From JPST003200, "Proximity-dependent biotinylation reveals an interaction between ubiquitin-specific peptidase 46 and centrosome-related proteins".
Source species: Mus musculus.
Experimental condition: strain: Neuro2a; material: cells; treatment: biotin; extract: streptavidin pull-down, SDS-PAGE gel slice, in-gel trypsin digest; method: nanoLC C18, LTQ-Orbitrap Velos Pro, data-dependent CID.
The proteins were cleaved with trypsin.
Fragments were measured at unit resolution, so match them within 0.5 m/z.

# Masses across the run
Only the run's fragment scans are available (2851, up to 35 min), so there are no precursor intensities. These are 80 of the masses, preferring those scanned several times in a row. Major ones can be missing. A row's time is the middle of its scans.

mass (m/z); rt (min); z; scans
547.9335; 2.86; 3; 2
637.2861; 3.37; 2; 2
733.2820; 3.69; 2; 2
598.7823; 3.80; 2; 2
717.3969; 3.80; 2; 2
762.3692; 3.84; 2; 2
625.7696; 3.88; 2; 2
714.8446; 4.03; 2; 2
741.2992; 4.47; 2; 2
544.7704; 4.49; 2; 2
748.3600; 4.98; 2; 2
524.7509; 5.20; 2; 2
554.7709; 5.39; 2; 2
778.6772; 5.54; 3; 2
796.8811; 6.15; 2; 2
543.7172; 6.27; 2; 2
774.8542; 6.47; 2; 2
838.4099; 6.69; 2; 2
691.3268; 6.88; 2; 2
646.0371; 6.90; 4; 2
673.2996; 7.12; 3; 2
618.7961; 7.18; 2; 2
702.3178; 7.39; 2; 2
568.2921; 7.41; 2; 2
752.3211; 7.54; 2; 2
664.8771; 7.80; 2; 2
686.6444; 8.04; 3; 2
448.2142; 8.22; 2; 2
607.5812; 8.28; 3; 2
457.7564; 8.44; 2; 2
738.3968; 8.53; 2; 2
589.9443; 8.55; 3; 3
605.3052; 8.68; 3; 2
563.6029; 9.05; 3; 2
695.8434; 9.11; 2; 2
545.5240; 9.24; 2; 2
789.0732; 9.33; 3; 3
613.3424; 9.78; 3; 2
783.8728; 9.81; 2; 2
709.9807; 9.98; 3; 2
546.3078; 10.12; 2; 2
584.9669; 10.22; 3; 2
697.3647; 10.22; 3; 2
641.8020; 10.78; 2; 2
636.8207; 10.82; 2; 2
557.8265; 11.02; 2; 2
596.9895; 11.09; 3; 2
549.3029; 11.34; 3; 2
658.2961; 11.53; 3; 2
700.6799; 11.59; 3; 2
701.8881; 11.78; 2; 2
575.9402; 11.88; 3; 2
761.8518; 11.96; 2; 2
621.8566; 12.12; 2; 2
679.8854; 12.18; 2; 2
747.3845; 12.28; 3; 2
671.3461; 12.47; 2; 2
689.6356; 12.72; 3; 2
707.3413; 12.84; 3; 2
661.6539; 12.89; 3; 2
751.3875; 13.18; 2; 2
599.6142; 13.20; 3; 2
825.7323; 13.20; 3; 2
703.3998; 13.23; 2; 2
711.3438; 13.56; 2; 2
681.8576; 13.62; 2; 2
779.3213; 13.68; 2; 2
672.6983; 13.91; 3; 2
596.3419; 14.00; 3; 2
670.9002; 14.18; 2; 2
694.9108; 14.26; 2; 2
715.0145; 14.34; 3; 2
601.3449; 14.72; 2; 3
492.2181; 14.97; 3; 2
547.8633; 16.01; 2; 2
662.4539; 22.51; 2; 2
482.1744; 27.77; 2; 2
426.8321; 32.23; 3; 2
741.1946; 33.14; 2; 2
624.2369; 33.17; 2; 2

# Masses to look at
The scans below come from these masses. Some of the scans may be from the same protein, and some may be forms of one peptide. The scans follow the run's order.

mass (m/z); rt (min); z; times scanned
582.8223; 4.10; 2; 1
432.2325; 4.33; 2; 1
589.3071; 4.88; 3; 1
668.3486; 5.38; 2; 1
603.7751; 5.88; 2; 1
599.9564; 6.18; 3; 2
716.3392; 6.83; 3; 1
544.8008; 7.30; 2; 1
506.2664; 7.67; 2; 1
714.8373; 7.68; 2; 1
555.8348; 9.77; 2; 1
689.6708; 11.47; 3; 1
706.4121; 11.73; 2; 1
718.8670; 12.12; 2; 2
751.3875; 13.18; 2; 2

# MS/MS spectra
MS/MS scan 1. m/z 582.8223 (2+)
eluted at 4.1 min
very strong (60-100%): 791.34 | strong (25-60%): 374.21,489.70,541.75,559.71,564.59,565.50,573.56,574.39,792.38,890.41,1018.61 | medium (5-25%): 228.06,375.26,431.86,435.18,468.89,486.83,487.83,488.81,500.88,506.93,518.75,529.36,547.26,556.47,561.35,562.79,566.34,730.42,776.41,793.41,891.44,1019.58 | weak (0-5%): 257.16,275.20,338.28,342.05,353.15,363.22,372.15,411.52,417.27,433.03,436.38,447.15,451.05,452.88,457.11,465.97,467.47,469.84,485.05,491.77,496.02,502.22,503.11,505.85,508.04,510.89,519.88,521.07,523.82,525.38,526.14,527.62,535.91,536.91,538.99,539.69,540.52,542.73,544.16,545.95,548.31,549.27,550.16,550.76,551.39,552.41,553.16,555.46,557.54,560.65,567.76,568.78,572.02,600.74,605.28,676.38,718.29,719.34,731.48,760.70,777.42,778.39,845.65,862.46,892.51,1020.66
Assigned peaks: y2 +KK = 275.20, y3 +V = 374.21, y7 = 730.42, b3 +YRD = 435.18, b5 +GI = 605.28, b6 +A = 676.38, b7 +D = 791.34, b8 +V = 890.41, b9 +K = 1018.61, y2-H2O = 257.16, p-H2O(2+) = 573.56, y3 iso1 = 375.26, b3 iso1 = 436.38, b7 iso1 = 792.38, b8 iso1 = 891.44, b9 iso1 = 1019.58
Rank 1: YRDGIADVKK [near certain]

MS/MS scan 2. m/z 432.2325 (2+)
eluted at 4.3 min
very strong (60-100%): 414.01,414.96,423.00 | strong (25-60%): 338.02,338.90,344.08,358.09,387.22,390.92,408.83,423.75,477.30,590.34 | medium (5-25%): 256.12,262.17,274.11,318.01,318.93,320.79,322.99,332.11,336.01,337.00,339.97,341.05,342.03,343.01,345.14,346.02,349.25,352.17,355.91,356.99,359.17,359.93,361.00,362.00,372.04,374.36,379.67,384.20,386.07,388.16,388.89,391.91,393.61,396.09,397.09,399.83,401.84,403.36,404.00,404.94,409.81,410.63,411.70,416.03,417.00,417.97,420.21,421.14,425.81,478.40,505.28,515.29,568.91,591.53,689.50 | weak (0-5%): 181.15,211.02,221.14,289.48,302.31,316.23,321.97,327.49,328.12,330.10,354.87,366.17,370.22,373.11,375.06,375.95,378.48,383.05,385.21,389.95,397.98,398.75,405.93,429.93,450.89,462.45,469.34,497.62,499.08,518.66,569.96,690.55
Assigned peaks: y2 +SR = 262.17, y3 +S = 349.25, y4 +A = 420.21, y5 +G = 477.30, y6 +I = 590.34, y8(2+) +SV = 388.89, b3 +SSV = 274.11, b4 +I = 387.22, b6 +GA = 515.29, b3-H2O = 256.12, p-H2O(2+) = 423.00, b4 iso1 = 388.16, y4 iso1 = 421.14, y5 iso1 = 478.40, y6 iso1 = 591.53
Rank 1: SSVIGASSR [near certain]

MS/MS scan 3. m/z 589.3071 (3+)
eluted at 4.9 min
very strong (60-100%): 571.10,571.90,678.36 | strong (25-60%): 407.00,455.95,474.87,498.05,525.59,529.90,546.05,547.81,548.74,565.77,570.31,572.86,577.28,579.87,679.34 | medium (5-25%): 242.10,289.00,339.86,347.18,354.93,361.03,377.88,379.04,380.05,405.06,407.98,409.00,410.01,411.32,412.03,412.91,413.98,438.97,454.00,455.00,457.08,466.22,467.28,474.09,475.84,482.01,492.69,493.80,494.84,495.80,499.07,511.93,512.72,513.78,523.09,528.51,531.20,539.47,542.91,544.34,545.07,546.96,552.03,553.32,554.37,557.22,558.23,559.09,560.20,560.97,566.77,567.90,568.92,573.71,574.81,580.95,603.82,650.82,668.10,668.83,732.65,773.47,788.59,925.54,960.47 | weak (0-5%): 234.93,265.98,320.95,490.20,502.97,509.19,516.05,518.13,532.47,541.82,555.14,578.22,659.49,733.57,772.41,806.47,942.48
Assigned peaks: y3 +YQR = 466.22, y5 +PD = 678.36, y5(2+) = 339.86, y6 +K = 806.47, y8(2+) +ST = 498.05, y10(2+) +VL = 603.82, b5 = 560.20, b7 +VL = 772.41, b9 +ST = 960.47, b10(2+) +K = 545.07, b12(2+) +PD = 650.82, y12(2+) or b13(2+) = 732.65, y3 iso1 = 467.28, y5 iso1 = 679.34
Rank 1: SSQKEVLSTKPDYQR [near certain]

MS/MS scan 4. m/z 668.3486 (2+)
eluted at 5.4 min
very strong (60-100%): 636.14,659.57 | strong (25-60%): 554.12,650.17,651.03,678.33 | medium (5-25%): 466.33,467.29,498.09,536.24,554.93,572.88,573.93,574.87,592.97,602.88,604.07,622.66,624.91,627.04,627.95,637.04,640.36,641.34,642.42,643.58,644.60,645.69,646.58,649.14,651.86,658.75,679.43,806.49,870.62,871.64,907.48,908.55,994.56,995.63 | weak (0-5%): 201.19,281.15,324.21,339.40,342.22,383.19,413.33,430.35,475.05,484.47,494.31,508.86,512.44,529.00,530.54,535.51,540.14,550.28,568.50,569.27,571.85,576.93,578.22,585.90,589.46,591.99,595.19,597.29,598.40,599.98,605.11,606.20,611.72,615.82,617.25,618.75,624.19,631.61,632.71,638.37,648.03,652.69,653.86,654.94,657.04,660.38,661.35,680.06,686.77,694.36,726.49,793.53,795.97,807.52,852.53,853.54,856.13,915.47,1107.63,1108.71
Compared with scan 3, the neutral mass is about 430.22 Da lighter. The peaks in common include scan 3's y3, y5, y6 and y10(2+). Moved by the same mass: scan 3's b7 to 342.22 (b3 here).
Assigned peaks: y3 +YQR = 466.33, y5 +PD = 678.33, y6 +K = 806.49, y7 +T = 907.48, y8 +S = 994.56, y9 +L = 1107.63, y9(2+) = 554.12, y10(2+) +V = 604.07, b3 +EVL = 342.22, b8 = 870.62, y5-NH3 = 661.35, b3-H2O = 324.21, b6-H2O = 640.36, b8-H2O = 852.53, b8-NH3 = 853.54, a2 = 201.19, p-H2O(2+) = 659.57, y3 iso1 = 467.29, y5 iso1 = 679.43, y6 iso1 = 807.52, b8 iso1 = 871.64, y7 iso1 = 908.55, y8 iso1 = 995.63, y9 iso1 = 1108.71
Rank 1: EVLSTKPDYQR [near certain]

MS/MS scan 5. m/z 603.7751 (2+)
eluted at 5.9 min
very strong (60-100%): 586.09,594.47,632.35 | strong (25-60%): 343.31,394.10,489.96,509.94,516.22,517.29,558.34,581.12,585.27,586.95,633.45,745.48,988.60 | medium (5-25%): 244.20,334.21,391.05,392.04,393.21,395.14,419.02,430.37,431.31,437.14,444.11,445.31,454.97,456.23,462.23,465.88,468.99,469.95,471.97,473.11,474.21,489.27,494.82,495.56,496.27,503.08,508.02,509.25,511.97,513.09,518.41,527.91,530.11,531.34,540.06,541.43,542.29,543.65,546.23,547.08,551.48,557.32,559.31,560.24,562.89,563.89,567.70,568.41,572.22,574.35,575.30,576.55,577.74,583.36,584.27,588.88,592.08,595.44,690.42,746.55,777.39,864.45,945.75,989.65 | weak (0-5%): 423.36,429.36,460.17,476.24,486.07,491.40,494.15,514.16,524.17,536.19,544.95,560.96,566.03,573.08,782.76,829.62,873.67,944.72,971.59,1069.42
Assigned peaks: y3 +PAR = 343.31, y4 +S = 430.37, y5 +S = 517.29, y6 +D = 632.35, y7 +L = 745.48, y9 +DQ = 988.60, y9(2+) = 494.82, b3 +SMD = 334.21, b4 +Q = 462.23, b5 +L = 575.30, b6 +D = 690.42, b7 +S = 777.39, b8 +S = 864.45, y9-NH3 = 971.59, b4-NH3 = 445.31, b5-H2O = 557.32, b5-NH3 = 558.34, p-H2O(2+) = 594.47, y5 iso1 = 518.41, y6 iso1 = 633.45, y7 iso1 = 746.55, y9 iso1 = 989.65
Rank 1: SMDQLDSSPAR [near certain]

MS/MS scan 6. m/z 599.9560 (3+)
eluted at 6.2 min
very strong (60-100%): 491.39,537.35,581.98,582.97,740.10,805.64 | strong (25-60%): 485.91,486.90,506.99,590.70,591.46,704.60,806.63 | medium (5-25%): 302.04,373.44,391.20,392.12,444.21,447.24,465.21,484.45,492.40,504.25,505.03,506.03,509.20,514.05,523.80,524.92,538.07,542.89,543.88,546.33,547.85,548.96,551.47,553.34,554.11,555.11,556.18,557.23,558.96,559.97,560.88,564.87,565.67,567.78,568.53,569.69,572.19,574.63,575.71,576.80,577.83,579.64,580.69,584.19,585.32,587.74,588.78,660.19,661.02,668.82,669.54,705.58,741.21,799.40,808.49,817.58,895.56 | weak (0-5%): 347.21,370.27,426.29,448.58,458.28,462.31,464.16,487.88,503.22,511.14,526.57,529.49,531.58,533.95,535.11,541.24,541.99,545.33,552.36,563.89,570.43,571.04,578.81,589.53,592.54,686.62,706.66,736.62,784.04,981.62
Assigned peaks: y8 = 981.62, y8(2+) = 491.39, y9(2+) +L = 547.85, y11(2+) +QN = 668.82, y13(2+) +AA = 740.10, y14(2+) +M = 805.64, y14(3+) = 537.35, b5 = 462.31, b8 +QNL = 817.58, y3 or b4 = 391.20, y12(2+) or b13(2+) = 704.60
Rank 1: STMAAQNLPEQHVSER [very likely]

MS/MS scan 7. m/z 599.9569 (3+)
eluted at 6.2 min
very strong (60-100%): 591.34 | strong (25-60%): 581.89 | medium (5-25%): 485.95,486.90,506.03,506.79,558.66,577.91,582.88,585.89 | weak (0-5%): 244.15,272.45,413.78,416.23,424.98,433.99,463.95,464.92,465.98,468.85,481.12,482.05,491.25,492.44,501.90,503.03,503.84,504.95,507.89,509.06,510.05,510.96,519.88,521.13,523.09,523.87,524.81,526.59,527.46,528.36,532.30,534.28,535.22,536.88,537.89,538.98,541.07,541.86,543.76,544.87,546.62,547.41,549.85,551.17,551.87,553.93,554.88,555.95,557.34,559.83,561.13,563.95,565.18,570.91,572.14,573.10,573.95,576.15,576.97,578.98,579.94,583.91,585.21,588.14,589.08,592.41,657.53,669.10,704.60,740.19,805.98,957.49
Assigned peaks: y8(2+) = 491.25
Rank 1: STMAAQNLPEQHVSER [very likely]

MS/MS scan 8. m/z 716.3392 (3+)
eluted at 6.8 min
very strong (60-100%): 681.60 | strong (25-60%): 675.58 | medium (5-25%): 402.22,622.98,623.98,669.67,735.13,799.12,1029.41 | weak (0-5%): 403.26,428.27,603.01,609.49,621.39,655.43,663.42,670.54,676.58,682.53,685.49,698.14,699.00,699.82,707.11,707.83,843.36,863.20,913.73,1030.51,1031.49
Assigned peaks: -
Rank 1: unassigned

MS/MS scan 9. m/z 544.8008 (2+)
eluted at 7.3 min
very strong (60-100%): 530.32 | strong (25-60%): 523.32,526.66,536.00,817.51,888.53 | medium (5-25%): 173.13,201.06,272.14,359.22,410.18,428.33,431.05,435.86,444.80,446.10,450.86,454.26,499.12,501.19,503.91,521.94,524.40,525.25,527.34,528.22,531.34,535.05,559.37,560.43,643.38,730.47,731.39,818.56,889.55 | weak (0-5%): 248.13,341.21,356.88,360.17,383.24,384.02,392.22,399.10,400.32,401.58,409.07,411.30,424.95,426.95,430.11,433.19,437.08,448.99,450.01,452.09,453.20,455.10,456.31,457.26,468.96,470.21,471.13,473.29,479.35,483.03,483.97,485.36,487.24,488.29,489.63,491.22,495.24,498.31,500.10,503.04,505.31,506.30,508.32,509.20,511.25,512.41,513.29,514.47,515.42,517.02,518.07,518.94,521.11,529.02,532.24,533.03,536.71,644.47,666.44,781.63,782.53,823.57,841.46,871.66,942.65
Assigned peaks: y2 +TK = 248.13, y4 +GK = 433.19, y5 +P = 530.32, y8(2+) +QTT = 431.05, b5 = 559.37, b8 +PGK = 841.46, y3-NH3 = 359.22, y5-H2O = 512.41, a2 = 201.06, p-H2O(2+) = 536.00, y3-NH3 iso1 = 360.17, y5 iso1 = 531.34, b5 iso1 = 560.43
Rank 1: VEQTTPGKTK [likely]

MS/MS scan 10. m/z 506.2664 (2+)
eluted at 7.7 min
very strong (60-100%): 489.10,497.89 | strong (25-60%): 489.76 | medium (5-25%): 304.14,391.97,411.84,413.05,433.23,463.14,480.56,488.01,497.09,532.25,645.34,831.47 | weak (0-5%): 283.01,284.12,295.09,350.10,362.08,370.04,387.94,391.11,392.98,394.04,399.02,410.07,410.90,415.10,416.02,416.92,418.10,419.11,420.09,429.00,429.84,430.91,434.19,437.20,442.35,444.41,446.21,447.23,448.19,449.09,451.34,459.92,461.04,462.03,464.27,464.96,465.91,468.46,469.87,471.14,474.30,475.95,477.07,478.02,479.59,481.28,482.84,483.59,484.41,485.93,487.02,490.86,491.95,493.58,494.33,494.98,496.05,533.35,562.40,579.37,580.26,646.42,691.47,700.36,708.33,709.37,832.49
Assigned peaks: y2 +ER = 304.14, b4 = 415.10, b7 +VPP = 708.33, y4-NH3 = 481.28, y5-H2O = 579.37, y8-NH3 = 831.47, p-H2O(2+) = 497.09, b7 iso1 = 709.37, y8-NH3 iso1 = 832.49
Rank 1: YPPGVPPER [likely]

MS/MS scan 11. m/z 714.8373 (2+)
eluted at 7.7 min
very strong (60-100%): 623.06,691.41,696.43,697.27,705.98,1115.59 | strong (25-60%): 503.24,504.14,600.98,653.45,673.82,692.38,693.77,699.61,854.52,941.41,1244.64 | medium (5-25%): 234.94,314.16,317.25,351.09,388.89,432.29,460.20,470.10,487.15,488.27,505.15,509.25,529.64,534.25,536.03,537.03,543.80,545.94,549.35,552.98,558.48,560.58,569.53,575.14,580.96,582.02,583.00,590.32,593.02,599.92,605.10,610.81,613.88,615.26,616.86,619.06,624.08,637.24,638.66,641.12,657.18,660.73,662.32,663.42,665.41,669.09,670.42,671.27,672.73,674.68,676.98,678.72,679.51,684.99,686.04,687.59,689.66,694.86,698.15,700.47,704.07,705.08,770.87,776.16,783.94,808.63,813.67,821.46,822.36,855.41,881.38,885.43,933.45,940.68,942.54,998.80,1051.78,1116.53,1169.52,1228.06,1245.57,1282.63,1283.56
Assigned peaks: y3 +GLK = 317.25, y4 +D = 432.29, y5 +A = 503.24, y6 +S = 590.32, y7 +T = 691.41, y8 +Y = 854.52, y9 +S = 941.41, y10 +C(+71.04) = 1115.59, y10(2+) = 558.48, y11 +E = 1244.64, y11(2+) = 623.06, y12(2+) +I = 679.51, b3 +AIE = 314.16, b5 +C(+71.04)S = 575.14, b11 = 1169.52, b12 +L = 1282.63, b4-H2O = 470.10, b7-H2O = 821.46, a4 = 460.20, p-H2O(2+) = 705.98, y8 iso1 = 855.41, y9 iso1 = 942.54, y10 iso1 = 1116.53, y11 iso1 = 1245.57, b12 iso1 = 1283.56
Rank 1: AIEC(+71.04)SYTSADGLK [very likely]

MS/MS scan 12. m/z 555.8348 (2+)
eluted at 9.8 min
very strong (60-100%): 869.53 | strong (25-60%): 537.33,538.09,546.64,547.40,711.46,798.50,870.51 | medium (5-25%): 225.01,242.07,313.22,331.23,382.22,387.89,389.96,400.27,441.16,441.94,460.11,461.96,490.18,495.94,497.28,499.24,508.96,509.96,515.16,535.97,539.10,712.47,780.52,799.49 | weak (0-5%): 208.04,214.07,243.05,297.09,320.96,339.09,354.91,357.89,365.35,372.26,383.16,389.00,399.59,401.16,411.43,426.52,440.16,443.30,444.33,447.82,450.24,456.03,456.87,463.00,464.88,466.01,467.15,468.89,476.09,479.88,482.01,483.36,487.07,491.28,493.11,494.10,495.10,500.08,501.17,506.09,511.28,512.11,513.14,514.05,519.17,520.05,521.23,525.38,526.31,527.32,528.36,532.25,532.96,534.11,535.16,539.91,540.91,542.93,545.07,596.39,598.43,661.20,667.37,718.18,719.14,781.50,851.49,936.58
Assigned peaks: y3 +GVR = 331.23, y4 +L = 444.33, y7 +PVA = 711.46, y8 +S = 798.50, y9 +A = 869.53, b2 +LQ = 242.07, b3 +A = 313.22, b4 +S = 400.27, b5 +P = 497.28, b6 +V = 596.39, b7 +A = 667.37, b10 +LGV = 936.58, y9-H2O = 851.49, b4-H2O = 382.22, a4 = 372.26, p-H2O(2+) = 546.64, b4 iso1 = 401.16, y7 iso1 = 712.47, y8 iso1 = 799.49, y9 iso1 = 870.51
Rank 1: LQASPVALGVR [near certain]

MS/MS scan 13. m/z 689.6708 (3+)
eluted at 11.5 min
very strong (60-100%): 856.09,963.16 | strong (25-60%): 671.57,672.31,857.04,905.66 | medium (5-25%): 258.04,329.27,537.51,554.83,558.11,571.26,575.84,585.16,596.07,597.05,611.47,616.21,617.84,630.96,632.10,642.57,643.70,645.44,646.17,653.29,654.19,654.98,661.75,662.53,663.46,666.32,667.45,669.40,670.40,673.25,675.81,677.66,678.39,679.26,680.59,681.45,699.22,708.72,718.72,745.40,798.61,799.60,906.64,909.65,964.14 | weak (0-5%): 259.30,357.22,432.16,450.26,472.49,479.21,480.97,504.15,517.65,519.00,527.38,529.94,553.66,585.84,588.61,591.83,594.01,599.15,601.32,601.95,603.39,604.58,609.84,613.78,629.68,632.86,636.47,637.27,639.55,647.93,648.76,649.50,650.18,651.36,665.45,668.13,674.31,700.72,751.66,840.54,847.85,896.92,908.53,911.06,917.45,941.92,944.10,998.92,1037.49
Assigned peaks: y9(2+) = 554.83, y10(2+) +L = 611.47, y12(2+) +LT = 718.72, y13(2+) +C(+57.02) = 798.61, y14(2+) +D = 856.09, y15(2+) +V = 905.66, y16(2+) +D = 963.16, y16(3+) = 642.57, b3 +AAD = 258.04, b4 +V = 357.22, b7 +DC(+57.02)L = 745.40
Rank 1: AADVDC(+57.02)LTLGQYMQPTKR [near certain]

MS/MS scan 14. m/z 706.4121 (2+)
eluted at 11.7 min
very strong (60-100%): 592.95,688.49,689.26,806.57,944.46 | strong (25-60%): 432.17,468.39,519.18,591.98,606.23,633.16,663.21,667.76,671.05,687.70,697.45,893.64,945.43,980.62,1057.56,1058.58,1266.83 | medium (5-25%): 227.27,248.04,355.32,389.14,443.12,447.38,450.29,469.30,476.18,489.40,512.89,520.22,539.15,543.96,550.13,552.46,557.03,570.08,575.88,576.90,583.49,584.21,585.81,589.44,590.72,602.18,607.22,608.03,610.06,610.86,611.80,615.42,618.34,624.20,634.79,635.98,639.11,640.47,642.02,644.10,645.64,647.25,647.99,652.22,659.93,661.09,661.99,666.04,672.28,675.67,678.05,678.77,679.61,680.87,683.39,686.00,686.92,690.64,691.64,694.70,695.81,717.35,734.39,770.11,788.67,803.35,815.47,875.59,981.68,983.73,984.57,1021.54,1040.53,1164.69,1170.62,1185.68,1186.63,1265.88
Assigned peaks: y2 +TQ = 248.04, y4 +PS = 432.17, y5 +S = 519.18, y6 +S = 606.23, y7 +Q = 734.39, y9 +PL = 944.46, y10 +L = 1057.56, y11 +K = 1185.68, b2 +LL = 227.27, b3 +K = 355.32, b4 +L = 468.39, b7 +PLQ = 806.57, b8 +S = 893.64, b9 +S = 980.62, b11 +PS = 1164.69, b12 +T = 1265.88, y7-NH3 = 717.35, y10-NH3 = 1040.53, b4-H2O = 450.29, b7-H2O = 788.67, b8-H2O = 875.59, p-H2O(2+) = 697.45, b4 iso1 = 469.30, y5 iso1 = 520.22, y6 iso1 = 607.22, y9 iso1 = 945.43, b9 iso1 = 981.68
Rank 1: LLKLPLQSSPSTQ [near certain]

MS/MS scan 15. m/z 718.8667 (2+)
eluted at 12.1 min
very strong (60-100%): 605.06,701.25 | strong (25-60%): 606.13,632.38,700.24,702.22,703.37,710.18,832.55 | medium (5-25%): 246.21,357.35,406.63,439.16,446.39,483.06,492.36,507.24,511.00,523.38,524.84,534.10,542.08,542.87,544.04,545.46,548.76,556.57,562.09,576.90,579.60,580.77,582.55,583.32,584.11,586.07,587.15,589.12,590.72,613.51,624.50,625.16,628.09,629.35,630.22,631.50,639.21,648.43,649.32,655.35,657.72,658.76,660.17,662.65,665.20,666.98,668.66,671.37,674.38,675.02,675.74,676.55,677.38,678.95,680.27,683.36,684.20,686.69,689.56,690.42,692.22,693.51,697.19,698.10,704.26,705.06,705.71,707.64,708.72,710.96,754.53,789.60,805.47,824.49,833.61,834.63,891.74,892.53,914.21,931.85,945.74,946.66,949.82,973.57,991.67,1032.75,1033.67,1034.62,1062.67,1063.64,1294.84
Assigned peaks: y2 +VK = 246.21, y4 +AE = 446.39, y5 +V = 545.46, y6 +S = 632.38, y8 +EA = 832.55, y9 +L = 945.74, y10 +S = 1032.75, y12 +DF = 1294.84, y13(2+) +A = 683.36, b5 = 492.36, b6 +L = 605.06, b8 +EA = 805.47, b9 +S = 892.53, b10 +V = 991.67, b11 +A = 1062.67, y3-H2O = 357.35, b10-H2O = 973.57, p-H2O(2+) = 710.18, b6 iso1 = 606.13, y8 iso1 = 833.61
Rank 1: AADFSLEASVAEVK [near certain]

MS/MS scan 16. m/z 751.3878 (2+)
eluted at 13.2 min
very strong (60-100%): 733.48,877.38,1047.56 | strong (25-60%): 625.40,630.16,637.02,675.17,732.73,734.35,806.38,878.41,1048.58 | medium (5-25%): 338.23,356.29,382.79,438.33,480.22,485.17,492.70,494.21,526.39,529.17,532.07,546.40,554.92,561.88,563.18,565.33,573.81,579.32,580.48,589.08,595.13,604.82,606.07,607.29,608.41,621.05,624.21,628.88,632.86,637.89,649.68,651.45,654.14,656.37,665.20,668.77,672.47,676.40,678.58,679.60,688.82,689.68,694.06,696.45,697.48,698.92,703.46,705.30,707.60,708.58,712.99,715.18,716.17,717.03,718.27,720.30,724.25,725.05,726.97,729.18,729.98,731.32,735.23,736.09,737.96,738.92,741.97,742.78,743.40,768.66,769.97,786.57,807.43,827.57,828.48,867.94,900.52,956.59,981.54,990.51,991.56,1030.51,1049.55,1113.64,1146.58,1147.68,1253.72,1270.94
Assigned peaks: y5 = 546.40, y6 +E = 675.17, y7 +M = 806.38, y8 +A = 877.38, y9 +I = 990.51, y10 +G = 1047.56, y11 +V = 1146.58, y11(2+) = 573.81, y12(2+) +L = 630.16, b3 +ELL = 356.29, b6 +VGI = 625.40, b7 +A = 696.45, b8 +M = 827.57, b9 +E = 956.59, y5-NH3 = 529.17, y10-NH3 = 1030.51, b3-H2O = 338.23, b5-H2O = 494.21, b12-NH3 = 1253.72, y7 iso1 = 807.43, y8 iso1 = 878.41, y9 iso1 = 991.56, y10 iso1 = 1048.58, y11 iso1 = 1147.68
Rank 1: ELLVGIAMENEAGR [near certain]

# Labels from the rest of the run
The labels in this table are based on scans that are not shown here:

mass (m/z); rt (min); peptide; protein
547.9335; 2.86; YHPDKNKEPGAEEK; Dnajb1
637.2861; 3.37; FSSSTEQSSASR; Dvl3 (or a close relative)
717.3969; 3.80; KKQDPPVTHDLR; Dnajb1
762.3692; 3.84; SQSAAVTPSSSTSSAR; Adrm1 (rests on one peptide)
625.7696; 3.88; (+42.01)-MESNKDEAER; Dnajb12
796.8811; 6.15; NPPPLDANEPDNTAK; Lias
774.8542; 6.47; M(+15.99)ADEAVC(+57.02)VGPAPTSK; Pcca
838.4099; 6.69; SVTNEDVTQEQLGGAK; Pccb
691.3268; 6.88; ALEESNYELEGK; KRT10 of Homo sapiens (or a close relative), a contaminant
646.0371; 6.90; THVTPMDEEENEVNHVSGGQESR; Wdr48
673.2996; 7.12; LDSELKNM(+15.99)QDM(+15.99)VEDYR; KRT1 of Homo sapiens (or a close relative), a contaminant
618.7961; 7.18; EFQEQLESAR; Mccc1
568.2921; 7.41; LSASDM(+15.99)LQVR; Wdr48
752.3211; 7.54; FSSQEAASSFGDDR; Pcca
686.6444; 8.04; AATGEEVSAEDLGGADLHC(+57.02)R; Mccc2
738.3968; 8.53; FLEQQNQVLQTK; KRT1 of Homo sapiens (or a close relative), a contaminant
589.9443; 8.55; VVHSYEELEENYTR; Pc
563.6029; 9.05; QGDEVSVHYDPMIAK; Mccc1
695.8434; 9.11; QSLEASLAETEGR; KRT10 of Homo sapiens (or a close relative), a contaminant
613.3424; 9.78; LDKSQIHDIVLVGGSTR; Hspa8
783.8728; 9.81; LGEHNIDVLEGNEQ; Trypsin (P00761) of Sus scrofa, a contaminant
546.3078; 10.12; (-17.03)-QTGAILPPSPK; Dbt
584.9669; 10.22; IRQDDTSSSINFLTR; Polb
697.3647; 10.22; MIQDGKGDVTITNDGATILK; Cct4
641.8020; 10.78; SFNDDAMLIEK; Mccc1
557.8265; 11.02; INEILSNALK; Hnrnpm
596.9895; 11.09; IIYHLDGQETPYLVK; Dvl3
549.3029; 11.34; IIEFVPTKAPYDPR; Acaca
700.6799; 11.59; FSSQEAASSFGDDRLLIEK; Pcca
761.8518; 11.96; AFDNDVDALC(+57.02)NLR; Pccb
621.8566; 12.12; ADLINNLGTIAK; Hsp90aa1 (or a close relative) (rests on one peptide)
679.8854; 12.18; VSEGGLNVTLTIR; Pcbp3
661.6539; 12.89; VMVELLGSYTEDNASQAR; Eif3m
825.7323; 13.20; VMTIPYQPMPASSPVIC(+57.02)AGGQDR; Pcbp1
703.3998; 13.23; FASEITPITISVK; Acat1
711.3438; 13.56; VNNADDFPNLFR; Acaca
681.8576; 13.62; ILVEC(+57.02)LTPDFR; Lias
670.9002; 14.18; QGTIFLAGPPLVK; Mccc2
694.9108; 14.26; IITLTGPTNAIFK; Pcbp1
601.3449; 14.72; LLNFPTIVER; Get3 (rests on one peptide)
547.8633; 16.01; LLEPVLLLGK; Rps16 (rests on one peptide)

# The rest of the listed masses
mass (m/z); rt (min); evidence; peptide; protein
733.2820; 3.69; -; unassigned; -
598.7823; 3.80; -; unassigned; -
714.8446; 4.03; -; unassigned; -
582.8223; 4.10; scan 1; YRDGIADVKK; Sugt1
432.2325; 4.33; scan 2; SSVIGASSR; Pdcl
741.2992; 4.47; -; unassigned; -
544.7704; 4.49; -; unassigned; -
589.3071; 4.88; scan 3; SSQKEVLSTKPDYQR; Dsn1
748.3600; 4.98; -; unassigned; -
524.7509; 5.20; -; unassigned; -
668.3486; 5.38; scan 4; EVLSTKPDYQR; Dsn1
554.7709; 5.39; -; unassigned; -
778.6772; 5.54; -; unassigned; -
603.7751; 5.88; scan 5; SMDQLDSSPAR; Dsn1
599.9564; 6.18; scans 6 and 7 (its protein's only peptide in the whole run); STMAAQNLPEQHVSER; E2f5 (rests on one peptide)
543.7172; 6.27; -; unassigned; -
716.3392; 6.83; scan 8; unassigned; -
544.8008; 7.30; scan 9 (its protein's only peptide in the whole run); VEQTTPGKTK (uncertain); Arid5a, if the peptide is right (rests on one peptide)
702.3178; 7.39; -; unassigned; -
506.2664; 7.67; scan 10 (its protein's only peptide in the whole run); YPPGVPPER (uncertain); Ptgs1, if the peptide is right (rests on one peptide)
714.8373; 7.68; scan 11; AIEC(+71.04)SYTSADGLK; Dhcr7
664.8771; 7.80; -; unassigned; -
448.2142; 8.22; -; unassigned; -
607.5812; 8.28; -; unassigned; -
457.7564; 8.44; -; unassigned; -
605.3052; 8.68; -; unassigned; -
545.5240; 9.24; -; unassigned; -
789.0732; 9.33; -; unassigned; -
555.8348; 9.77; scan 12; LQASPVALGVR; Ahsa2
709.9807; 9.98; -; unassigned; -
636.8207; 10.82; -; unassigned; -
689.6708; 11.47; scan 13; AADVDC(+57.02)LTLGQYMQPTKR; Lias
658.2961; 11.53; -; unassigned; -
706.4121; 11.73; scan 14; LLKLPLQSSPSTQ; Dsn1
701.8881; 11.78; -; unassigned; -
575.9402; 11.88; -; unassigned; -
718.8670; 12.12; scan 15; AADFSLEASVAEVK; Dsn1
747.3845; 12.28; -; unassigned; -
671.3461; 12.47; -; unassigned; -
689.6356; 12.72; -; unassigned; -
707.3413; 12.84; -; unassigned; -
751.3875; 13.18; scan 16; ELLVGIAMENEAGR; Ahsa2
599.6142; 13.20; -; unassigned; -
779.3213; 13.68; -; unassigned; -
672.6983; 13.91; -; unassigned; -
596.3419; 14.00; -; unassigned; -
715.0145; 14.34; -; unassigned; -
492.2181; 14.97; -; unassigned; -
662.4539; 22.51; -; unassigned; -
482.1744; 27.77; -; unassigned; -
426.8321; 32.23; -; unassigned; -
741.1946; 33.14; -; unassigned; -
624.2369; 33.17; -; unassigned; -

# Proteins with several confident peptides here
- Scans 3, 4, 5, 14 and 15: 5 peptides of Kinetochore-associated protein DSN1 homolog (Dsn1, Q9CYC5). These scans cover residues 198-211, 262-276, 324-334 and 336-348 of its 348 residues.
- Scans 12 and 16: 2 peptides of Activator of 90 kDa heat shock protein ATPase homolog 2 (Ahsa2, Q8N9S3). These scans cover residues 42-55 and 186-196 of its 331 residues.